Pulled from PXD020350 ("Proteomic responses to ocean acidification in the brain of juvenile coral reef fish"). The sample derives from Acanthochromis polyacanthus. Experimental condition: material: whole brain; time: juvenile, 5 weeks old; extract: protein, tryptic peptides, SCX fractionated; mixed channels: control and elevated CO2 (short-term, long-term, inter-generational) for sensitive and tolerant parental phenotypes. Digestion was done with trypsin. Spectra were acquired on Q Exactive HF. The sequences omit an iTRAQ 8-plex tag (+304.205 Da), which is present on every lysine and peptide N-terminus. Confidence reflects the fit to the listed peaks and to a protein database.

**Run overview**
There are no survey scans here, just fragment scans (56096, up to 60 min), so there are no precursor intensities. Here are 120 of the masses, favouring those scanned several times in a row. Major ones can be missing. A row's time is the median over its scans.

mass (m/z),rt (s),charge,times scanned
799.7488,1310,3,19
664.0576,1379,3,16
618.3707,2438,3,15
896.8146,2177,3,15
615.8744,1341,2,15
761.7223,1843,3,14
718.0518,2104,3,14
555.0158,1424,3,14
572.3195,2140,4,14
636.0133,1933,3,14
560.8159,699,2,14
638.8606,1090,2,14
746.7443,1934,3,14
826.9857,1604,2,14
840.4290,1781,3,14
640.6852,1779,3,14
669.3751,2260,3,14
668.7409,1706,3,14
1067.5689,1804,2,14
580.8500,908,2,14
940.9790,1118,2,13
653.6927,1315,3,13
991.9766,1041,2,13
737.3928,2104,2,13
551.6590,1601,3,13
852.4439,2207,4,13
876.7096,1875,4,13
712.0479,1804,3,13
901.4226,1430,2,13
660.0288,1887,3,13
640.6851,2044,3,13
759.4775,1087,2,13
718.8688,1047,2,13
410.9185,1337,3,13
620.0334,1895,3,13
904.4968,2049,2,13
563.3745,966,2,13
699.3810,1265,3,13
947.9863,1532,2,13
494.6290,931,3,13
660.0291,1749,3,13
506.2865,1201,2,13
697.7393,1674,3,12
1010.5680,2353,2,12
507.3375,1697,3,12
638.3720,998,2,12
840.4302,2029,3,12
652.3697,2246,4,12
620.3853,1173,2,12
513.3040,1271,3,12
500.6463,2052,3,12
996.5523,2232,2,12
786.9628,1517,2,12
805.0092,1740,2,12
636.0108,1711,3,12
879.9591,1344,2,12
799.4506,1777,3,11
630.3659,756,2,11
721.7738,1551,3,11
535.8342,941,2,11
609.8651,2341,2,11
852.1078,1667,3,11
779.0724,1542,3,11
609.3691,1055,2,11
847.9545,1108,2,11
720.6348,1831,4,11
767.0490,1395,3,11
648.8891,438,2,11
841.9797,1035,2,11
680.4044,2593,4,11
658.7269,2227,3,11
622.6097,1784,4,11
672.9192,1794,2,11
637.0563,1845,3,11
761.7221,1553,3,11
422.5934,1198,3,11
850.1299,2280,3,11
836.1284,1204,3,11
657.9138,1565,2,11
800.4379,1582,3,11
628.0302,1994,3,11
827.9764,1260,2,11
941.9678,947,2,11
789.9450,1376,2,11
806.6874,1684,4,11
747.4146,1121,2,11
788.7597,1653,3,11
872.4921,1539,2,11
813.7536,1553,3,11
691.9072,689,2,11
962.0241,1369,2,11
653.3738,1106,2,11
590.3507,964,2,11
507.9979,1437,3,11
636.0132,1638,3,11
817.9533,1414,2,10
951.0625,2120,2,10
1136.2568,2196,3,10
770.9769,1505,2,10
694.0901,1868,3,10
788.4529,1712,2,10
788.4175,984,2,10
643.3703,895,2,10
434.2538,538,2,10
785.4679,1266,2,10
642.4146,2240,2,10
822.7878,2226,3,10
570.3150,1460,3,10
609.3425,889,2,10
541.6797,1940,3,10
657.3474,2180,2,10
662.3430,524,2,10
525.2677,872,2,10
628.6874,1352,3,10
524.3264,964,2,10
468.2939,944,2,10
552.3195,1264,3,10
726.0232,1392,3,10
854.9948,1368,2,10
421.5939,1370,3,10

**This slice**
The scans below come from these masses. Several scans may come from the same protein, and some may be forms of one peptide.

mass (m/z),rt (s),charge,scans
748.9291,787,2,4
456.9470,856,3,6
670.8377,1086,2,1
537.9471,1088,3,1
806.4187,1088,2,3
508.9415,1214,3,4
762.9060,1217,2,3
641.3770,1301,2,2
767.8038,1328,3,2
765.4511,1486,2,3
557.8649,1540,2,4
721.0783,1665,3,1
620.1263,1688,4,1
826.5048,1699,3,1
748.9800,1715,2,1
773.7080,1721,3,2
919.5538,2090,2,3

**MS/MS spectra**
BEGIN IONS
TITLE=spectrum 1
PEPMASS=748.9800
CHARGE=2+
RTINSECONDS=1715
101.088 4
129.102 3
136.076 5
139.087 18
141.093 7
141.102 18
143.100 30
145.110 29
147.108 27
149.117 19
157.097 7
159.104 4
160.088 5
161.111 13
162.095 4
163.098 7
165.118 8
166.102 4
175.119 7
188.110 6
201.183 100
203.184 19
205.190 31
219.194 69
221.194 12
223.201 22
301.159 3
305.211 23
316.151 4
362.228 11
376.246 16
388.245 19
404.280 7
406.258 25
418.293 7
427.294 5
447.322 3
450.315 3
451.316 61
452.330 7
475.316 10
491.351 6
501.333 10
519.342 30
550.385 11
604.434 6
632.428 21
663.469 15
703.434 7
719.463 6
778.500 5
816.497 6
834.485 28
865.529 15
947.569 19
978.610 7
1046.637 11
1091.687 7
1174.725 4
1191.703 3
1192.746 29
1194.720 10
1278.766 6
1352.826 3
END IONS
Rank 1: TLISDLVK
Confidence: high
Identified fragments:
m/z 451.316: y1 +K
m/z 550.385: y2 +V
m/z 663.469: y3 +L
m/z 778.500: y4 +D
m/z 865.529: y5 +S
m/z 978.610: y6 +I
m/z 1091.687: y7 +L
m/z 406.258: b1 +T
m/z 519.342: b2 +L
m/z 632.428: b3 +I
m/z 719.463: b4 +S
m/z 834.485: b5 +D
m/z 947.569: b6 +L
m/z 1046.637: b7 +V
m/z 501.333: b2-18
m/z 491.351: a2
m/z 604.434: a3
m/z 316.151: internal ISD
m/z 305.211: whole tag

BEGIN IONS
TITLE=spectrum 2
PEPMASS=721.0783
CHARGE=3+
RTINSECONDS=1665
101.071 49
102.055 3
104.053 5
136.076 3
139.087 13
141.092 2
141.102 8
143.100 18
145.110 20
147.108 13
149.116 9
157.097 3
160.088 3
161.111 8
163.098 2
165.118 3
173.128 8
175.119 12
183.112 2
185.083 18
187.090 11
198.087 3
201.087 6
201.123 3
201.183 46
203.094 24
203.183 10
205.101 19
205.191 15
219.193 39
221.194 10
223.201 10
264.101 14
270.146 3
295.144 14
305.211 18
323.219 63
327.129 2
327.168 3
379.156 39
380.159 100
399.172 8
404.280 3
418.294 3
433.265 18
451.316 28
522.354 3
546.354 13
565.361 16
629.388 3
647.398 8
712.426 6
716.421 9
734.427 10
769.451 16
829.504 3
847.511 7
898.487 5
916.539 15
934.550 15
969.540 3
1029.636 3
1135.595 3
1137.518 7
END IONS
Rank 1: QITSISIGSAEGFNK at M+1
Confidence: high
Identified fragments:
m/z 451.316: y1 +K
m/z 565.361: y2 +N
m/z 712.426: y3 +F
m/z 769.451: y4 +G
m/z 898.487: y5 +E
m/z 969.540: y6 +A
m/z 433.265: b1 +Q
m/z 546.354: b2 +I
m/z 647.398: b3 +T
m/z 734.427: b4 +S
m/z 847.511: b5 +I
m/z 934.550: b6 +S
m/z 629.388: b3-18
m/z 716.421: b4-18
m/z 829.504: b5-18
m/z 916.539: b6-18
m/z 1029.636: b7-18
m/z 101.071: imm(Q)
m/z 102.055: imm(E)
m/z 305.211: whole tag

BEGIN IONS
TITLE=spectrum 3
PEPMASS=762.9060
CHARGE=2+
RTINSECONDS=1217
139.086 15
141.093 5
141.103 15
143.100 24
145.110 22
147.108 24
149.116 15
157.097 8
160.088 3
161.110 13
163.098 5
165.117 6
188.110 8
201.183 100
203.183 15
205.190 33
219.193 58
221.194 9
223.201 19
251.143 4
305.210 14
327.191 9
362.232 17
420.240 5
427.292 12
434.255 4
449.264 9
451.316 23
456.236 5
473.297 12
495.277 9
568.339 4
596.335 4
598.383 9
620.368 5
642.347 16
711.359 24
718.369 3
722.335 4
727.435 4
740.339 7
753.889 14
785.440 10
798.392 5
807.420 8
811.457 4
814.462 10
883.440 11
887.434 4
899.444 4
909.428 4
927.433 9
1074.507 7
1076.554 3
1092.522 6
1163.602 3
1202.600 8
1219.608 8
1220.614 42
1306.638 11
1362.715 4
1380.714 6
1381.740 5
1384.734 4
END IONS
Rank 1: GSFDSEFK
Confidence: fairly high
Identified fragments:
m/z 451.316: y1 +K
m/z 598.383: y2 +F
m/z 727.435: y3 +E
m/z 814.462: y4 +S
m/z 1076.554: y6 +FD
m/z 1163.602: y7 +S
m/z 362.232: b1 +G
m/z 449.264: b2 +S
m/z 596.335: b3 +F
m/z 711.359: b4 +D
m/z 798.392: b5 +S
m/z 927.433: b6 +E
m/z 1074.507: b7 +F
m/z 456.236: y5-18^2+
m/z 909.428: b6-18
m/z 568.339: a3
m/z 899.444: a6
m/z 305.210: whole tag

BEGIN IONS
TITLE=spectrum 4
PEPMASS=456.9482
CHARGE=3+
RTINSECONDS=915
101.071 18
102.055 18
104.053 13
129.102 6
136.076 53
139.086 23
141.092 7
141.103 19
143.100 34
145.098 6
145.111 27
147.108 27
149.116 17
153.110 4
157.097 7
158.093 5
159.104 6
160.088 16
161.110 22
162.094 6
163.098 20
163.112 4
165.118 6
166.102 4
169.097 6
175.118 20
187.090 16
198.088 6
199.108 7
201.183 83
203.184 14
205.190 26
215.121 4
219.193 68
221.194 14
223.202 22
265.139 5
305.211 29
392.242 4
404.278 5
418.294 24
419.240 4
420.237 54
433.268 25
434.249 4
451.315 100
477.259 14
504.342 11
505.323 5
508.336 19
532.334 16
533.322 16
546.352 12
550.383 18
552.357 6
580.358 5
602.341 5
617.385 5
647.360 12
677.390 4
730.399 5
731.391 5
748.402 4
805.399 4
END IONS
Rank 1: DINTAVK
Confidence: fairly high
Identified fragments:
m/z 451.315: y1 +K
m/z 550.383: y2 +V
m/z 420.237: b1 +D
m/z 533.322: b2 +I
m/z 647.360: b3 +N
m/z 748.402: b4 +T
m/z 730.399: b4-18
m/z 731.391: b4-17
m/z 392.242: a1
m/z 505.323: a2
m/z 305.211: whole tag

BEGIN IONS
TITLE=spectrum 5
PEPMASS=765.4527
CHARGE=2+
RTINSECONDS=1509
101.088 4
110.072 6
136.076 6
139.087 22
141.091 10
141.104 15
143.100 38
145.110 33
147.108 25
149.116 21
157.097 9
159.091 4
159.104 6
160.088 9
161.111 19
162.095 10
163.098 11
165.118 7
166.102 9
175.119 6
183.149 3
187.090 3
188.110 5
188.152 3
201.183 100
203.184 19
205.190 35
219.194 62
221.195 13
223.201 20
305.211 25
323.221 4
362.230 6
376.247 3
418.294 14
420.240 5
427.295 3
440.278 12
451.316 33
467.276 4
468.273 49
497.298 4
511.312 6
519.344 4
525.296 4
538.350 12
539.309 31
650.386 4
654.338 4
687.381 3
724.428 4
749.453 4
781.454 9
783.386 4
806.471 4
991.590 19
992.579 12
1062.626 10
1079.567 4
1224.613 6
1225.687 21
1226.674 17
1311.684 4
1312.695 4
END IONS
Rank 1: YAPLGWSK
Confidence: high
Identified fragments:
m/z 451.316: y1 +K
m/z 538.350: y2 +S
m/z 724.428: y3 +W
m/z 781.454: y4 +G
m/z 991.590: y6 +PL
m/z 1062.626: y7 +A
m/z 468.273: b1 +Y
m/z 539.309: b2 +A
m/z 749.453: b4 +PL
m/z 806.471: b5 +G
m/z 1079.567: b7 +WS
m/z 440.278: a1
m/z 511.312: a2
m/z 136.076: imm(Y)
m/z 159.091: imm(W)
m/z 305.211: whole tag

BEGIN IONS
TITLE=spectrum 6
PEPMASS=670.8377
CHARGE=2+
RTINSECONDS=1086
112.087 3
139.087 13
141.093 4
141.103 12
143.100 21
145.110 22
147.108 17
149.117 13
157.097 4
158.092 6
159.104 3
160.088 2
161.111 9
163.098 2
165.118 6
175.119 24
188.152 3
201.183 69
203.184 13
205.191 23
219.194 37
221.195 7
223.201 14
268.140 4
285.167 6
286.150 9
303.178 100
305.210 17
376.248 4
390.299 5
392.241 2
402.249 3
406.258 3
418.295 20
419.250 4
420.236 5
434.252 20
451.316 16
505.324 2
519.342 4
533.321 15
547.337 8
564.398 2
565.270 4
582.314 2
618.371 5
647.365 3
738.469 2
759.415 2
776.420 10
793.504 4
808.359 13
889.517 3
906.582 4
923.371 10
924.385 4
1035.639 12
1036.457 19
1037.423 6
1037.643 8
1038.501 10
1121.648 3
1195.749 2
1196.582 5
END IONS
Rank 1: IDNEFDQR
Confidence: high
Identified fragments:
m/z 175.119: y1 +R
m/z 303.178: y2 +Q
m/z 565.270: y4 +FD
m/z 808.359: y6 +NE
m/z 923.371: y7 +D
m/z 418.295: b1 +I
m/z 533.321: b2 +D
m/z 647.365: b3 +N
m/z 1038.501: b6 +EFD
m/z 158.092: y1-17
m/z 285.167: y2-18
m/z 286.150: y2-17
m/z 390.299: a1
m/z 505.324: a2
m/z 112.087: imm(R-17)
m/z 305.210: whole tag

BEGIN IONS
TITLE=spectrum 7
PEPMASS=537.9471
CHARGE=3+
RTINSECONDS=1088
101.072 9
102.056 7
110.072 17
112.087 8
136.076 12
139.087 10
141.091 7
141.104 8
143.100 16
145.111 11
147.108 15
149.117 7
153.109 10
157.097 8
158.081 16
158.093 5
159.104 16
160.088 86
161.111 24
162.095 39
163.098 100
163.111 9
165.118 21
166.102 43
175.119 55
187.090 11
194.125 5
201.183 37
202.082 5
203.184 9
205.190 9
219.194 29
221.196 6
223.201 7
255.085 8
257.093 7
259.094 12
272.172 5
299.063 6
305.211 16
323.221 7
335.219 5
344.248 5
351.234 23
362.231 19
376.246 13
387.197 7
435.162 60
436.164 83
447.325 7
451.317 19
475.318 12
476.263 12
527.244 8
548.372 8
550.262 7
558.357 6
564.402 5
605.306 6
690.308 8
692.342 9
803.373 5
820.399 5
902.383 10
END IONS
Rank 1: GLTTDQSEAMVR
Confidence: fairly high
Identified fragments:
m/z 175.119: y1 +R
m/z 476.263: y4 +AMV
m/z 605.306: y5 +E
m/z 692.342: y6 +S
m/z 820.399: y7 +Q
m/z 362.231: b1 +G
m/z 475.318: b2 +L
m/z 158.093: y1-17
m/z 803.373: y7-17
m/z 558.357: b3-18
m/z 447.325: a2
m/z 548.372: a3
m/z 101.072: imm(Q)
m/z 102.056: imm(E)
m/z 112.087: imm(R-17)
m/z 305.211: whole tag

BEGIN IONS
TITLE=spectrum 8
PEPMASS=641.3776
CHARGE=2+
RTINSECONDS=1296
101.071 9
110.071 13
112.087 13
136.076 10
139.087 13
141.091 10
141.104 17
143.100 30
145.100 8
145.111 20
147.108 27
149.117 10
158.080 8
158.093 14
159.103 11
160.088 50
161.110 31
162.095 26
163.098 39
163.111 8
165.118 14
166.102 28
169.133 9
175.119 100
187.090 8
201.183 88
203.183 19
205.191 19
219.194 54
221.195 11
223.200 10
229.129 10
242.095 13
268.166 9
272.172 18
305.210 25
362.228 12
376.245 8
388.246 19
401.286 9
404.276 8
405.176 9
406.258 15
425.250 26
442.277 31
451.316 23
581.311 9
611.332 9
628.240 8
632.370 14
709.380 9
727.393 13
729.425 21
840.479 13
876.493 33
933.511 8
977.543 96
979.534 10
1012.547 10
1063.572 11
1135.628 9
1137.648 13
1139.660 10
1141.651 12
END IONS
Rank 1: TFSSIPVAR
Confidence: high
Identified fragments:
m/z 175.119: y1 +R
m/z 442.277: y4 +PVA
m/z 729.425: y7 +SSI
m/z 876.493: y8 +F
m/z 406.258: b1 +T
m/z 727.393: b4 +FSS
m/z 840.479: b5 +I
m/z 158.093: y1-17
m/z 229.129: y2-17
m/z 425.250: y4-17
m/z 709.380: b4-18
m/z 632.370: parent-18^2+
m/z 268.166: internal PVA
m/z 112.087: imm(R-17)
m/z 305.210: whole tag

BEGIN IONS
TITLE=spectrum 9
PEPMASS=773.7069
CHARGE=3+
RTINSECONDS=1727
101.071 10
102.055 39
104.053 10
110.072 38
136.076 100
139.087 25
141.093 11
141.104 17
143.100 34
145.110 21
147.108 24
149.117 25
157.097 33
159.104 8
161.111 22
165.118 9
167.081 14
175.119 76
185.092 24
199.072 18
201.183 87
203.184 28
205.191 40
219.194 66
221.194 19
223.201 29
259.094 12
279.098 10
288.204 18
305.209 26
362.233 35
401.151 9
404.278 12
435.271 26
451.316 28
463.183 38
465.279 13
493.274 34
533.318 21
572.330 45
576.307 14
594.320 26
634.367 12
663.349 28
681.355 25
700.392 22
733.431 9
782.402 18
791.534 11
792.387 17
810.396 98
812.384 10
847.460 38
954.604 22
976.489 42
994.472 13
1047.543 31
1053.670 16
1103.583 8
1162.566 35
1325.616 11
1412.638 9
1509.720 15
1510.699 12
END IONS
Rank 1: GMTSEPSYDAEFQHFLR
Confidence: high
Identified fragments:
m/z 175.119: y1 +R
m/z 288.204: y2 +L
m/z 435.271: y3 +F
m/z 572.330: y4 +H
m/z 700.392: y5 +Q
m/z 847.460: y6 +F
m/z 976.489: y7 +E
m/z 1047.543: y8 +A
m/z 1162.566: y9 +D
m/z 1325.616: y10 +Y
m/z 1412.638: y11 +S
m/z 1509.720: y12 +P
m/z 362.233: b1 +G
m/z 493.274: b2 +M
m/z 594.320: b3 +T
m/z 681.355: b4 +S
m/z 810.396: b5 +E
m/z 994.472: b7 +PS
m/z 576.307: b3-18
m/z 663.349: b4-18
m/z 792.387: b5-18
m/z 465.279: a2
m/z 782.402: a5
m/z 157.097: internal PS-28
m/z 167.081: internal PS-18
m/z 185.092: internal PS
m/z 279.098: internal YD
m/z 463.183: internal PSYD
m/z 101.071: imm(Q)
m/z 102.055: imm(E)
m/z 104.053: imm(M)
m/z 110.072: imm(H)
m/z 136.076: imm(Y)

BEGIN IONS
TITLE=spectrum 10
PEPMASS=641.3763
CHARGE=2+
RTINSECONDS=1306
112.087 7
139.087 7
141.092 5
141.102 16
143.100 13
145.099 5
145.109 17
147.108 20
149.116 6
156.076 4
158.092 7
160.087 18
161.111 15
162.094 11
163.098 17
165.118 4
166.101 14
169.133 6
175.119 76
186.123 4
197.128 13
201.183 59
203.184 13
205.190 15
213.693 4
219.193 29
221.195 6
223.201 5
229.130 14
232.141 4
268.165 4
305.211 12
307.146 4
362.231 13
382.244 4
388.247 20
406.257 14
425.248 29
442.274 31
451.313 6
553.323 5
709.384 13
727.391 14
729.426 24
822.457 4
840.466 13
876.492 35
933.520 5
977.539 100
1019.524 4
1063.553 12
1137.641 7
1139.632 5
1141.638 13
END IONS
Same precursor as scan 8 and at about the same time. Shared peaks include that scan's b1, b4, b5, y1, y4, y7 and y8.
Rank 1: TFSSIPVAR
Confidence: high
Identified fragments:
m/z 175.119: y1 +R
m/z 442.274: y4 +PVA
m/z 729.426: y7 +SSI
m/z 876.492: y8 +F
m/z 406.257: b1 +T
m/z 553.323: b2 +F
m/z 727.391: b4 +SS
m/z 840.466: b5 +I
m/z 158.092: y1-17
m/z 229.130: y2-17
m/z 425.248: y4-17
m/z 709.384: b4-18
m/z 822.457: b5-18
m/z 268.165: internal PVA
m/z 112.087: imm(R-17)
m/z 305.211: whole tag

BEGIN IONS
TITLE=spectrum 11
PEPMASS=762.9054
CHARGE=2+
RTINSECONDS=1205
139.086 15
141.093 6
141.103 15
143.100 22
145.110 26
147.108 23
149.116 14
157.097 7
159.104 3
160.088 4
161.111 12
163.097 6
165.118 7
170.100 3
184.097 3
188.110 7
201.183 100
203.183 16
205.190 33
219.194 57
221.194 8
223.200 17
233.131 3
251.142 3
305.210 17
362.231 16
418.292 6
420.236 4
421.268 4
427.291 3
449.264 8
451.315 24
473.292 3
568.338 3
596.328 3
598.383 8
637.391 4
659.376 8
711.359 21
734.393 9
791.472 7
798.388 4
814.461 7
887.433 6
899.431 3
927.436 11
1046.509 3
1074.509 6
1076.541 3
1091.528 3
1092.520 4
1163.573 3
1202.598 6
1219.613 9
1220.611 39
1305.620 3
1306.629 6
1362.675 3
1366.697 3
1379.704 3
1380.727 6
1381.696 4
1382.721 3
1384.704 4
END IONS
Same precursor as scan 3 and at about the same time. Recurring here: that scan's b4, b5, b6, b7, y1, y2, y4 and y6.
Rank 1: GSFDSEFK
Confidence: fairly high
Identified fragments:
m/z 451.315: y1 +K
m/z 598.383: y2 +F
m/z 814.461: y4 +SE
m/z 1076.541: y6 +FD
m/z 1163.573: y7 +S
m/z 362.231: b1 +G
m/z 449.264: b2 +S
m/z 596.328: b3 +F
m/z 711.359: b4 +D
m/z 798.388: b5 +S
m/z 927.436: b6 +E
m/z 1074.509: b7 +F
m/z 421.268: a2
m/z 568.338: a3
m/z 899.431: a6
m/z 1046.509: a7
m/z 305.210: whole tag

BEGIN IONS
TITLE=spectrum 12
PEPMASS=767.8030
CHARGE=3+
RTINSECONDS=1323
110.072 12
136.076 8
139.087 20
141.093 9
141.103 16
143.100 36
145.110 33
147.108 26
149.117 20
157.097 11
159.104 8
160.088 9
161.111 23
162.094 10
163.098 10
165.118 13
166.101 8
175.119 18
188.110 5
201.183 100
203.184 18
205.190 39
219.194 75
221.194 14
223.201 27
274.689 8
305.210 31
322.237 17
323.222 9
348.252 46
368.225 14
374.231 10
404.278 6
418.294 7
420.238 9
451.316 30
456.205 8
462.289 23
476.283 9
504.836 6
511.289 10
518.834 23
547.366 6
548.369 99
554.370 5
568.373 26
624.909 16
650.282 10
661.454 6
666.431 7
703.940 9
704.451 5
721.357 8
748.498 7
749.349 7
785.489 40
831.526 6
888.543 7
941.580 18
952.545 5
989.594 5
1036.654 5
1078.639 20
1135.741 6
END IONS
Rank 1: GKEIVLTGM[Oxidation]SLPK
Confidence: high
Identified fragments:
m/z 451.316: y1 +K
m/z 548.369: y2 +P
m/z 274.689: y2^2+
m/z 661.454: y3 +L
m/z 748.498: y4 +S
m/z 952.545: y6 +GM[Oxidation]
m/z 462.289: b3^2+ +GKE
m/z 1036.654: b4 +I
m/z 518.834: b4^2+
m/z 1135.741: b5 +V
m/z 568.373: b5^2+
m/z 624.909: b6^2+ +L
m/z 703.940: b8^2+ +TG
m/z 831.526: y5-64
m/z 888.543: y6-64
m/z 989.594: y7-64
m/z 666.431: b7-18^2+
m/z 305.210: whole tag

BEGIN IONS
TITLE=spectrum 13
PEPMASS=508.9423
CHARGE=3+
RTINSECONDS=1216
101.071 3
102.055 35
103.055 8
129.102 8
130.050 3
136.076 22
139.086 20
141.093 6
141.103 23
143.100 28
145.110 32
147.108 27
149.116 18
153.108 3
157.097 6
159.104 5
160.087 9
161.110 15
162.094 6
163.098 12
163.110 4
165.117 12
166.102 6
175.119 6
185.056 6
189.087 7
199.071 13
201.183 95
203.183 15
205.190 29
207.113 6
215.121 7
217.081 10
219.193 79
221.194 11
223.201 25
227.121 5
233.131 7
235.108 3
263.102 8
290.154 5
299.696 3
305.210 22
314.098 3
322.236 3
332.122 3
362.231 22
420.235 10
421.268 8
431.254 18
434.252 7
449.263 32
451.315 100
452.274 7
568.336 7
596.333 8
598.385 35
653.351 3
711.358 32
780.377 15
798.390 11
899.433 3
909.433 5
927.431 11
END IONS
The same neutral mass as scan 3, in a different charge state and at about the same time. Shared peaks include scan 3's b1, b2, b3, b4, b5, b6, y1 and y2.
Rank 1: GSFDSEFK
Confidence: high
Identified fragments:
m/z 451.315: y1 +K
m/z 598.385: y2 +F
m/z 299.696: y2^2+
m/z 362.231: b1 +G
m/z 449.263: b2 +S
m/z 596.333: b3 +F
m/z 711.358: b4 +D
m/z 798.390: b5 +S
m/z 927.431: b6 +E
m/z 431.254: b2-18
m/z 780.377: b5-18
m/z 421.268: a2
m/z 568.336: a3
m/z 899.433: a6
m/z 102.055: imm(E)
m/z 305.210: whole tag

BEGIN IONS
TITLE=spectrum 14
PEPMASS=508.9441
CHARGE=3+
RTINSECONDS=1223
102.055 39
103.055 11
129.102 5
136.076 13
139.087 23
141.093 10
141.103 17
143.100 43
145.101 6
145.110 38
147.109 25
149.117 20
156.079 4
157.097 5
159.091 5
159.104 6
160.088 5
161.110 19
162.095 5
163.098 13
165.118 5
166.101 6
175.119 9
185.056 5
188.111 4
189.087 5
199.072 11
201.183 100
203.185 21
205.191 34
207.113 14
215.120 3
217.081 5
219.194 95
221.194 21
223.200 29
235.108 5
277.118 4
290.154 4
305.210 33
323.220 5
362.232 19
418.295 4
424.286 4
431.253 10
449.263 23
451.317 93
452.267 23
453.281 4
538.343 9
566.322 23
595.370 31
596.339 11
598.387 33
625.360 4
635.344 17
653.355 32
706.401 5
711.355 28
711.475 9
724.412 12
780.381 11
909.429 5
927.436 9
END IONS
Same precursor as scan 13 and at about the same time. The peaks in common include scan 13's b1, b2, b3, b4, b6, y1 and y2.
Rank 1: GSFDSEFK
Confidence: high
Identified fragments:
m/z 451.317: y1 +K
m/z 598.387: y2 +F
m/z 362.232: b1 +G
m/z 449.263: b2 +S
m/z 596.339: b3 +F
m/z 711.355: b4 +D
m/z 927.436: b6 +SE
m/z 431.253: b2-18
m/z 780.381: b5-18
m/z 909.429: b6-18
m/z 102.055: imm(E)
m/z 305.210: whole tag

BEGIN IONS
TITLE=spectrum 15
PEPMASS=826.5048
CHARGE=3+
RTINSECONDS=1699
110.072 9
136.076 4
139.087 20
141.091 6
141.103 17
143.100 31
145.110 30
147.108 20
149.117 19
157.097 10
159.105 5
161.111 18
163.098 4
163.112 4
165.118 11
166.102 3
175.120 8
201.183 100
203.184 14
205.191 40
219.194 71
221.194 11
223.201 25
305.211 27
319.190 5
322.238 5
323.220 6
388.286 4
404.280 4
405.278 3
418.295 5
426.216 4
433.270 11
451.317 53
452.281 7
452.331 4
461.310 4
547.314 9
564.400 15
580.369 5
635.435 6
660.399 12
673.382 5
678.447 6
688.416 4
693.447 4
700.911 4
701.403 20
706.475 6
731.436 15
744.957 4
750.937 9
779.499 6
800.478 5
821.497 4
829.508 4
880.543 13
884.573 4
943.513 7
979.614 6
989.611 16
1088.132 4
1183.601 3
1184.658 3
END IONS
Rank 1: QNIAPDKIPWAALK
Confidence: high
Identified fragments:
m/z 451.317: y1 +K
m/z 564.400: y2 +L
m/z 635.435: y3 +A
m/z 706.475: y4 +A
m/z 989.611: y6 +PW
m/z 433.270: b1 +Q
m/z 547.314: b2 +N
m/z 660.399: b3 +I
m/z 731.436: b4 +A
m/z 943.513: b6 +PD
m/z 688.416: b7^2+ +K
m/z 744.957: b8^2+ +I
m/z 405.278: a1
m/z 305.211: whole tag

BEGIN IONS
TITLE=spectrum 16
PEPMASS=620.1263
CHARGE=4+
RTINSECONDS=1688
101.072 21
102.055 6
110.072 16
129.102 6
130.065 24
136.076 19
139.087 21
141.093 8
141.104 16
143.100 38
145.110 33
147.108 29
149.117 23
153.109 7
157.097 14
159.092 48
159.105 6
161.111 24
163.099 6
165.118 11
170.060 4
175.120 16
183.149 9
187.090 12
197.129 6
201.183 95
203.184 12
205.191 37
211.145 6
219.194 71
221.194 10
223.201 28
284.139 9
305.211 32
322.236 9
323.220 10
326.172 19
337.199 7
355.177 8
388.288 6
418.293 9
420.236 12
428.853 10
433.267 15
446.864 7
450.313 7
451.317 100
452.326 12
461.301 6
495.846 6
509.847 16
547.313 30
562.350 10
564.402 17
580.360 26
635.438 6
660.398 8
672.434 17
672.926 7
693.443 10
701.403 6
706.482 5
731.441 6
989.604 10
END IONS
Same neutral mass as scan 15, in a different charge state and at about the same time. The peaks in common include that scan's b2, b3, b4, y1, y2, y3, y4 and y6.
Rank 1: QNIAPDKIPWAALK
Confidence: fairly high
Identified fragments:
m/z 451.317: y1 +K
m/z 564.402: y2 +L
m/z 635.438: y3 +A
m/z 706.482: y4 +A
m/z 989.604: y6 +PW
m/z 433.267: b1 +Q
m/z 547.313: b2 +N
m/z 660.398: b3 +I
m/z 731.441: b4 +A
m/z 355.177: internal PWA
m/z 101.072: imm(Q)
m/z 159.092: imm(W)
m/z 305.211: whole tag

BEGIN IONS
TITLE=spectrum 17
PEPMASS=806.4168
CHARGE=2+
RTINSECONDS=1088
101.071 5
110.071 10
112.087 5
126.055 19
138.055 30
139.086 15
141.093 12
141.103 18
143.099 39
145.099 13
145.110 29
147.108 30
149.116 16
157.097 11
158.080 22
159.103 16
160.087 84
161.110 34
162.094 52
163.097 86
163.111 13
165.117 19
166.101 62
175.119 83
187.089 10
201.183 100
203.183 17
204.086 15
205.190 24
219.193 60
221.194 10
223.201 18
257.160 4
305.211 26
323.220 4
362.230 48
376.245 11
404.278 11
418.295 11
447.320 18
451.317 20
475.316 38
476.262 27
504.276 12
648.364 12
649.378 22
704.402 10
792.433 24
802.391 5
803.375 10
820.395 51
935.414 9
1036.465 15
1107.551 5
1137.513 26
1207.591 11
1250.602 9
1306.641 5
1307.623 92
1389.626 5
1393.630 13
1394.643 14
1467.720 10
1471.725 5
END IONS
Same neutral mass as scan 7, at another charge and at about the same time. Shared peaks include scan 7's b1, b2, y1, y4 and y7.
Rank 1: GLTTDQSEAMVR
Confidence: high
Identified fragments:
m/z 175.119: y1 +R
m/z 476.262: y4 +AMV
m/z 820.395: y7 +QSE
m/z 935.414: y8 +D
m/z 1036.465: y9 +T
m/z 1137.513: y10 +T
m/z 1250.602: y11 +L
m/z 362.230: b1 +G
m/z 475.316: b2 +L
m/z 792.433: b5 +TTD
m/z 1207.591: b9
m/z 257.160: y2-17
m/z 802.391: y7-18
m/z 803.375: y7-17
m/z 447.320: a2
m/z 101.071: imm(Q)
m/z 112.087: imm(R-17)
m/z 305.211: whole tag

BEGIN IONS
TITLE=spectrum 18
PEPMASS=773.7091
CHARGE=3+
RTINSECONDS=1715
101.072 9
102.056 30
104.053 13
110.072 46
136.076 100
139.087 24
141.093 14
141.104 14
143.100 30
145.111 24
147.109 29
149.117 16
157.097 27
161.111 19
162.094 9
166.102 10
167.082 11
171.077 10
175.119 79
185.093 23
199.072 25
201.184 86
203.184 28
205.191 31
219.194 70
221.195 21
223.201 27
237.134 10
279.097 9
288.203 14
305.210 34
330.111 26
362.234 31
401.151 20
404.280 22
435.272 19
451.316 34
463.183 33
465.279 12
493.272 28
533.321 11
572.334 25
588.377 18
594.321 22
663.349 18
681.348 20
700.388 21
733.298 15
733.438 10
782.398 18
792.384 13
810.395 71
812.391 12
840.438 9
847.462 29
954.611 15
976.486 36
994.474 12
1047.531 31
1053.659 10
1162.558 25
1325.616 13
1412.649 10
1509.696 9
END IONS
The same precursor as scan 9 and at about the same time. The peaks in common include scan 9's y5, y6, y7, y8, y9, y10, y11 and y12.
Rank 1: GMTSEPSYDAEFQHFLR
Confidence: fairly high
Identified fragments:
m/z 175.119: y1 +R
m/z 288.203: y2 +L
m/z 435.272: y3 +F
m/z 572.334: y4 +H
m/z 700.388: y5 +Q
m/z 847.462: y6 +F
m/z 976.486: y7 +E
m/z 1047.531: y8 +A
m/z 1162.558: y9 +D
m/z 1325.616: y10 +Y
m/z 1412.649: y11 +S
m/z 1509.696: y12 +P
m/z 362.234: b1 +G
m/z 493.272: b2 +M
m/z 594.321: b3 +T
m/z 681.348: b4 +S
m/z 810.395: b5 +E
m/z 994.474: b7 +PS
m/z 663.349: b4-18
m/z 792.384: b5-18
m/z 465.279: a2
m/z 782.398: a5
m/z 157.097: internal PS-28
m/z 167.082: internal PS-18
m/z 185.093: internal PS
m/z 279.097: internal YD
m/z 463.183: internal PSYD
m/z 101.072: imm(Q)
m/z 102.056: imm(E)
m/z 104.053: imm(M)
m/z 110.072: imm(H)
m/z 136.076: imm(Y)
m/z 305.210: whole tag

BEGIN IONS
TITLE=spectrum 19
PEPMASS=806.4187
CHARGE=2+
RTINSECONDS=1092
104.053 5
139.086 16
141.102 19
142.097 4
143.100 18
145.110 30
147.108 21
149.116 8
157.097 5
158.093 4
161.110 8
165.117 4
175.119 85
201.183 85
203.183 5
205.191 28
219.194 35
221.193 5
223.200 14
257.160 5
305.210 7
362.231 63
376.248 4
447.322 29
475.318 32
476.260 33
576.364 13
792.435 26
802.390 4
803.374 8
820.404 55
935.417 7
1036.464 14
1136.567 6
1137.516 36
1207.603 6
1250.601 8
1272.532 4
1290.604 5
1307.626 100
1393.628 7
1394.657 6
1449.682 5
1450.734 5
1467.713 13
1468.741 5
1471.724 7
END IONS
Same neutral mass as scan 7, in a different charge state and at about the same time. Recurring here: scan 7's b1, b2, y1, y4 and y7.
Rank 1: GLTTDQSEAMVR
Confidence: high
Identified fragments:
m/z 175.119: y1 +R
m/z 476.260: y4 +AMV
m/z 820.404: y7 +QSE
m/z 935.417: y8 +D
m/z 1036.464: y9 +T
m/z 1137.516: y10 +T
m/z 1250.601: y11 +L
m/z 362.231: b1 +G
m/z 475.318: b2 +L
m/z 576.364: b3 +T
m/z 792.435: b5 +TD
m/z 1136.567: b8 +QSE
m/z 1207.603: b9 +A
m/z 158.093: y1-17
m/z 257.160: y2-17
m/z 802.390: y7-18
m/z 803.374: y7-17
m/z 447.322: a2
m/z 104.053: imm(M)
m/z 305.210: whole tag

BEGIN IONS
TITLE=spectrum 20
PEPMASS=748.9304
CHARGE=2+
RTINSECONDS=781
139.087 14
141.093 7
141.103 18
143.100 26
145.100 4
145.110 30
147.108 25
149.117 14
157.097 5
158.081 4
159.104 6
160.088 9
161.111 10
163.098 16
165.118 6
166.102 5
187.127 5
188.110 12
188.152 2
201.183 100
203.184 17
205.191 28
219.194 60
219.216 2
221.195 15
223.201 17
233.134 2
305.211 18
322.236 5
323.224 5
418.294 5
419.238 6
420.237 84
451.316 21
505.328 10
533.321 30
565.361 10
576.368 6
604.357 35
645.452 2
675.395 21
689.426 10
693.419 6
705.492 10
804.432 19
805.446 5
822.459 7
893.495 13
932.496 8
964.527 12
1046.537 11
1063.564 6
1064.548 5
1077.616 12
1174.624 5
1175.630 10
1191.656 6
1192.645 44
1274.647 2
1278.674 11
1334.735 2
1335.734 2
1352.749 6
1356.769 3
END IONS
Rank 1: DLAAEQNK
Confidence: high
Identified fragments:
m/z 451.316: y1 +K
m/z 565.361: y2 +N
m/z 693.419: y3 +Q
m/z 822.459: y4 +E
m/z 893.495: y5 +A
m/z 964.527: y6 +A
m/z 1077.616: y7 +L
m/z 420.237: b1 +D
m/z 533.321: b2 +L
m/z 604.357: b3 +A
m/z 675.395: b4 +A
m/z 804.432: b5 +E
m/z 932.496: b6 +Q
m/z 1046.537: b7 +N
m/z 505.328: a2
m/z 576.368: a3
m/z 305.211: whole tag

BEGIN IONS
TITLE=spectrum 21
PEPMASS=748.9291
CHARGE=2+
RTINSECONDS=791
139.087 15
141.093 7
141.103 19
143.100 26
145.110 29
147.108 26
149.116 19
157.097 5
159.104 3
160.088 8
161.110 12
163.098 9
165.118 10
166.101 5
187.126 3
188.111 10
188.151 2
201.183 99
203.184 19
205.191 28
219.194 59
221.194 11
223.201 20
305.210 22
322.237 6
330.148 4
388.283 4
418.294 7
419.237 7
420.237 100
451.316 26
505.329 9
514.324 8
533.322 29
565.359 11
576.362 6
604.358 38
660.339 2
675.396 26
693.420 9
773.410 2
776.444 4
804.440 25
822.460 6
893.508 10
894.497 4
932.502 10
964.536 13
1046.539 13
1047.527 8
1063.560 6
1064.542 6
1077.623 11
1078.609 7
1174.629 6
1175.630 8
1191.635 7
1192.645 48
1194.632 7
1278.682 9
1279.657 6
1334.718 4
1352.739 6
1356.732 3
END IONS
Same precursor as scan 20 and at about the same time. The peaks in common include scan 20's b7, y1, y2, y3, y4, y5, y6 and y7.
Rank 1: DLAAEQNK
Confidence: high
Identified fragments:
m/z 451.316: y1 +K
m/z 565.359: y2 +N
m/z 693.420: y3 +Q
m/z 822.460: y4 +E
m/z 893.508: y5 +A
m/z 964.536: y6 +A
m/z 1077.623: y7 +L
m/z 420.237: b1 +D
m/z 533.322: b2 +L
m/z 604.358: b3 +A
m/z 675.396: b4 +A
m/z 804.440: b5 +E
m/z 932.502: b6 +Q
m/z 1046.539: b7 +N
m/z 505.329: a2
m/z 576.362: a3
m/z 776.444: a5
m/z 305.210: whole tag

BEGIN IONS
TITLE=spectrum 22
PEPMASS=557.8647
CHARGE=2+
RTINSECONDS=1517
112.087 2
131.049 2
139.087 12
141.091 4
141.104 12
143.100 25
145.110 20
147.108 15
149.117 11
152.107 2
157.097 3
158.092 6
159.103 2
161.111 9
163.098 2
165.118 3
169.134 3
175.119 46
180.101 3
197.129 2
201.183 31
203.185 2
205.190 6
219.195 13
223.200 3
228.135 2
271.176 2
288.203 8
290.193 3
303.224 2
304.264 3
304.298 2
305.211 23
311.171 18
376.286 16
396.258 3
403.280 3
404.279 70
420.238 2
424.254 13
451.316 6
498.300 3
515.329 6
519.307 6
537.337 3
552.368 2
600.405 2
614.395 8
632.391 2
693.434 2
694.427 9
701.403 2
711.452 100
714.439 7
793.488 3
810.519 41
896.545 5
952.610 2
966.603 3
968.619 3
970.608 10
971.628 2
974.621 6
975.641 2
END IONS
Rank 1: VPVNLLR
Confidence: high
Identified fragments:
m/z 175.119: y1 +R
m/z 288.203: y2 +L
m/z 515.329: y4 +NL
m/z 614.395: y5 +V
m/z 711.452: y6 +P
m/z 404.279: b1 +V
m/z 600.405: b3 +PV
m/z 714.439: b4 +N
m/z 158.092: y1-17
m/z 271.176: y2-17
m/z 498.300: y4-17
m/z 694.427: y6-17
m/z 376.286: a1
m/z 169.134: internal PV-28
m/z 197.129: internal PV
m/z 228.135: internal NL
m/z 311.171: internal PVN
m/z 424.254: internal PVNL
m/z 537.337: internal PVNLL
m/z 112.087: imm(R-17)
m/z 305.211: whole tag

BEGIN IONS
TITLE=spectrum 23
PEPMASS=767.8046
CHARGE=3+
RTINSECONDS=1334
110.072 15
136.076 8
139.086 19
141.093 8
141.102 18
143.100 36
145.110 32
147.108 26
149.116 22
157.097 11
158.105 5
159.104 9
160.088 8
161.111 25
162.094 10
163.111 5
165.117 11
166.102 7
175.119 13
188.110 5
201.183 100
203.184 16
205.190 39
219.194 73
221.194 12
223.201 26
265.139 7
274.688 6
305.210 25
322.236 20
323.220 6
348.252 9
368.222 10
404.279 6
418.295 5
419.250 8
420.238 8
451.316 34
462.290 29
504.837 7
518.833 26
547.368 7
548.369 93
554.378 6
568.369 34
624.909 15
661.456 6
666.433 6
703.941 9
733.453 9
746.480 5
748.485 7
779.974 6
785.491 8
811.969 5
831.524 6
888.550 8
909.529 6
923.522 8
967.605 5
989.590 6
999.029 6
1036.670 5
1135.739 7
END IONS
The same precursor as scan 12 and at about the same time. Shared peaks include that scan's b5^2+, b6^2+, b8^2+, y1, y2, y2^2+, y3 and y4.
Rank 1: GKEIVLTGM[Oxidation]SLPK
Confidence: high
Identified fragments:
m/z 451.316: y1 +K
m/z 548.369: y2 +P
m/z 274.688: y2^2+
m/z 661.456: y3 +L
m/z 748.485: y4 +S
m/z 462.290: b3^2+ +GKE
m/z 1036.670: b4 +I
m/z 518.833: b4^2+
m/z 1135.739: b5 +V
m/z 568.369: b5^2+
m/z 624.909: b6^2+ +L
m/z 703.941: b8^2+ +TG
m/z 831.524: y5-64
m/z 989.590: y7-64
m/z 666.433: b7-18^2+
m/z 811.969: b10-18^2+
m/z 305.210: whole tag

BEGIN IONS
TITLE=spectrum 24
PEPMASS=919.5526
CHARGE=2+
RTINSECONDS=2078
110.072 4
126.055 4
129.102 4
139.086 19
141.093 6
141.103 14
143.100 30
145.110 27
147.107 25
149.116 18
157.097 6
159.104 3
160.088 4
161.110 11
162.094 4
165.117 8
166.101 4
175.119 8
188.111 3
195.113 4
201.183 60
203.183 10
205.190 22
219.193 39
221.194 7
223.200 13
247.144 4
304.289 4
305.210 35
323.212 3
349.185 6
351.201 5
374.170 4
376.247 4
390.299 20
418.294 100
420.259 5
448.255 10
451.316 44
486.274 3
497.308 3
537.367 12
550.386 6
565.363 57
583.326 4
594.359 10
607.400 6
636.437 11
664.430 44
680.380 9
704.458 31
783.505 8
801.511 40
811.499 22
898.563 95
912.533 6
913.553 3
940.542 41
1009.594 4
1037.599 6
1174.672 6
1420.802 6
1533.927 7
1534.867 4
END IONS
Rank 1: IFVFEPPPGVK
Confidence: high
Identified fragments:
m/z 451.316: y1 +K
m/z 550.386: y2 +V
m/z 607.400: y3 +G
m/z 704.458: y4 +P
m/z 801.511: y5 +P
m/z 898.563: y6 +P
m/z 1174.672: y8 +FE
m/z 1420.802: y10 +FV
m/z 418.294: b1 +I
m/z 565.363: b2 +F
m/z 664.430: b3 +V
m/z 811.499: b4 +F
m/z 940.542: b5 +E
m/z 1037.599: b6 +P
m/z 1009.594: y7-18
m/z 390.299: a1
m/z 537.367: a2
m/z 636.437: a3
m/z 783.505: a4
m/z 129.102: internal GV-28
m/z 157.097: internal GV
m/z 195.113: internal PP
m/z 247.144: internal FV
m/z 349.185: internal PPPG
m/z 351.201: internal PPGV
m/z 374.170: internal FEP
m/z 448.255: internal PPPGV
m/z 305.210: whole tag

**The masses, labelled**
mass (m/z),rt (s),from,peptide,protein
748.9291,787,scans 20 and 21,DLAAEQNK,Cytoplasmic dynein 1 heavy chain 1 (A0A3Q1GM75)
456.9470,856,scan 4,DINTAVK,Cytoplasmic dynein 1 heavy chain 1 (A0A3Q1GM75)
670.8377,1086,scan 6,IDNEFDQR,Cytoplasmic dynein 1 heavy chain 1 (A0A3Q1GM75)
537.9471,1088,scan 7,GLTTDQSEAMVR,Cytoplasmic dynein 1 heavy chain 1 (A0A3Q1GM75)
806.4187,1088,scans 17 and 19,GLTTDQSEAMVR,Cytoplasmic dynein 1 heavy chain 1 (A0A3Q1GM75)
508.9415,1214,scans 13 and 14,GSFDSEFK,Cytoplasmic dynein 1 heavy chain 1 (A0A3Q1GM75)
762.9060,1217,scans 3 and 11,GSFDSEFK,Cytoplasmic dynein 1 heavy chain 1 (A0A3Q1GM75)
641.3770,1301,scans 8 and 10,TFSSIPVAR,Cytoplasmic dynein 1 heavy chain 1 (A0A3Q1GM75)
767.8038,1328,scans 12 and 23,GKEIVLTGM[Oxidation]SLPK,Cytoplasmic dynein 1 heavy chain 1 (A0A3Q1GM75)
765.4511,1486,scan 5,YAPLGWSK,Cytoplasmic dynein 1 heavy chain 1 (A0A3Q1GM75)
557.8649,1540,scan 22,VPVNLLR,Cytoplasmic dynein 1 heavy chain 1 (A0A3Q1GM75)
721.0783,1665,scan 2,QITSISIGSAEGFNK at M+1,Cytoplasmic dynein 1 heavy chain 1 (A0A3Q1GM75)
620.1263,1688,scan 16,QNIAPDKIPWAALK,Cytoplasmic dynein 1 heavy chain 1 (A0A3Q1GM75)
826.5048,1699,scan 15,QNIAPDKIPWAALK,Cytoplasmic dynein 1 heavy chain 1 (A0A3Q1GM75)
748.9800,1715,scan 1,TLISDLVK,Cytoplasmic dynein 1 heavy chain 1 (A0A3Q1GM75)
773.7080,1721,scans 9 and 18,GMTSEPSYDAEFQHFLR,Cytoplasmic dynein 1 heavy chain 1 (A0A3Q1GM75)
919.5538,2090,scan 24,IFVFEPPPGVK,Cytoplasmic dynein 1 heavy chain 1 (A0A3Q1GM75)

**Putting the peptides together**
- Scans 1, 2, 3, 4, 5, 6, 7, 8, 9, 10, 11, 12, 13, 14, 15, 16, 17, 18, 19, 20, 21, 22, 23 and 24: 14 peptides of Cytoplasmic dynein 1 heavy chain 1 (A0A3Q1GM75). These scans cover residues 3884-3913, 3916-3927, 4025-4047, 4051-4057, 4102-4108, 4112-4122, 4128-4136, 4164-4171, 4199-4212, 4224-4231, 4244-4251 and 4417-4424 of its 4612 residues.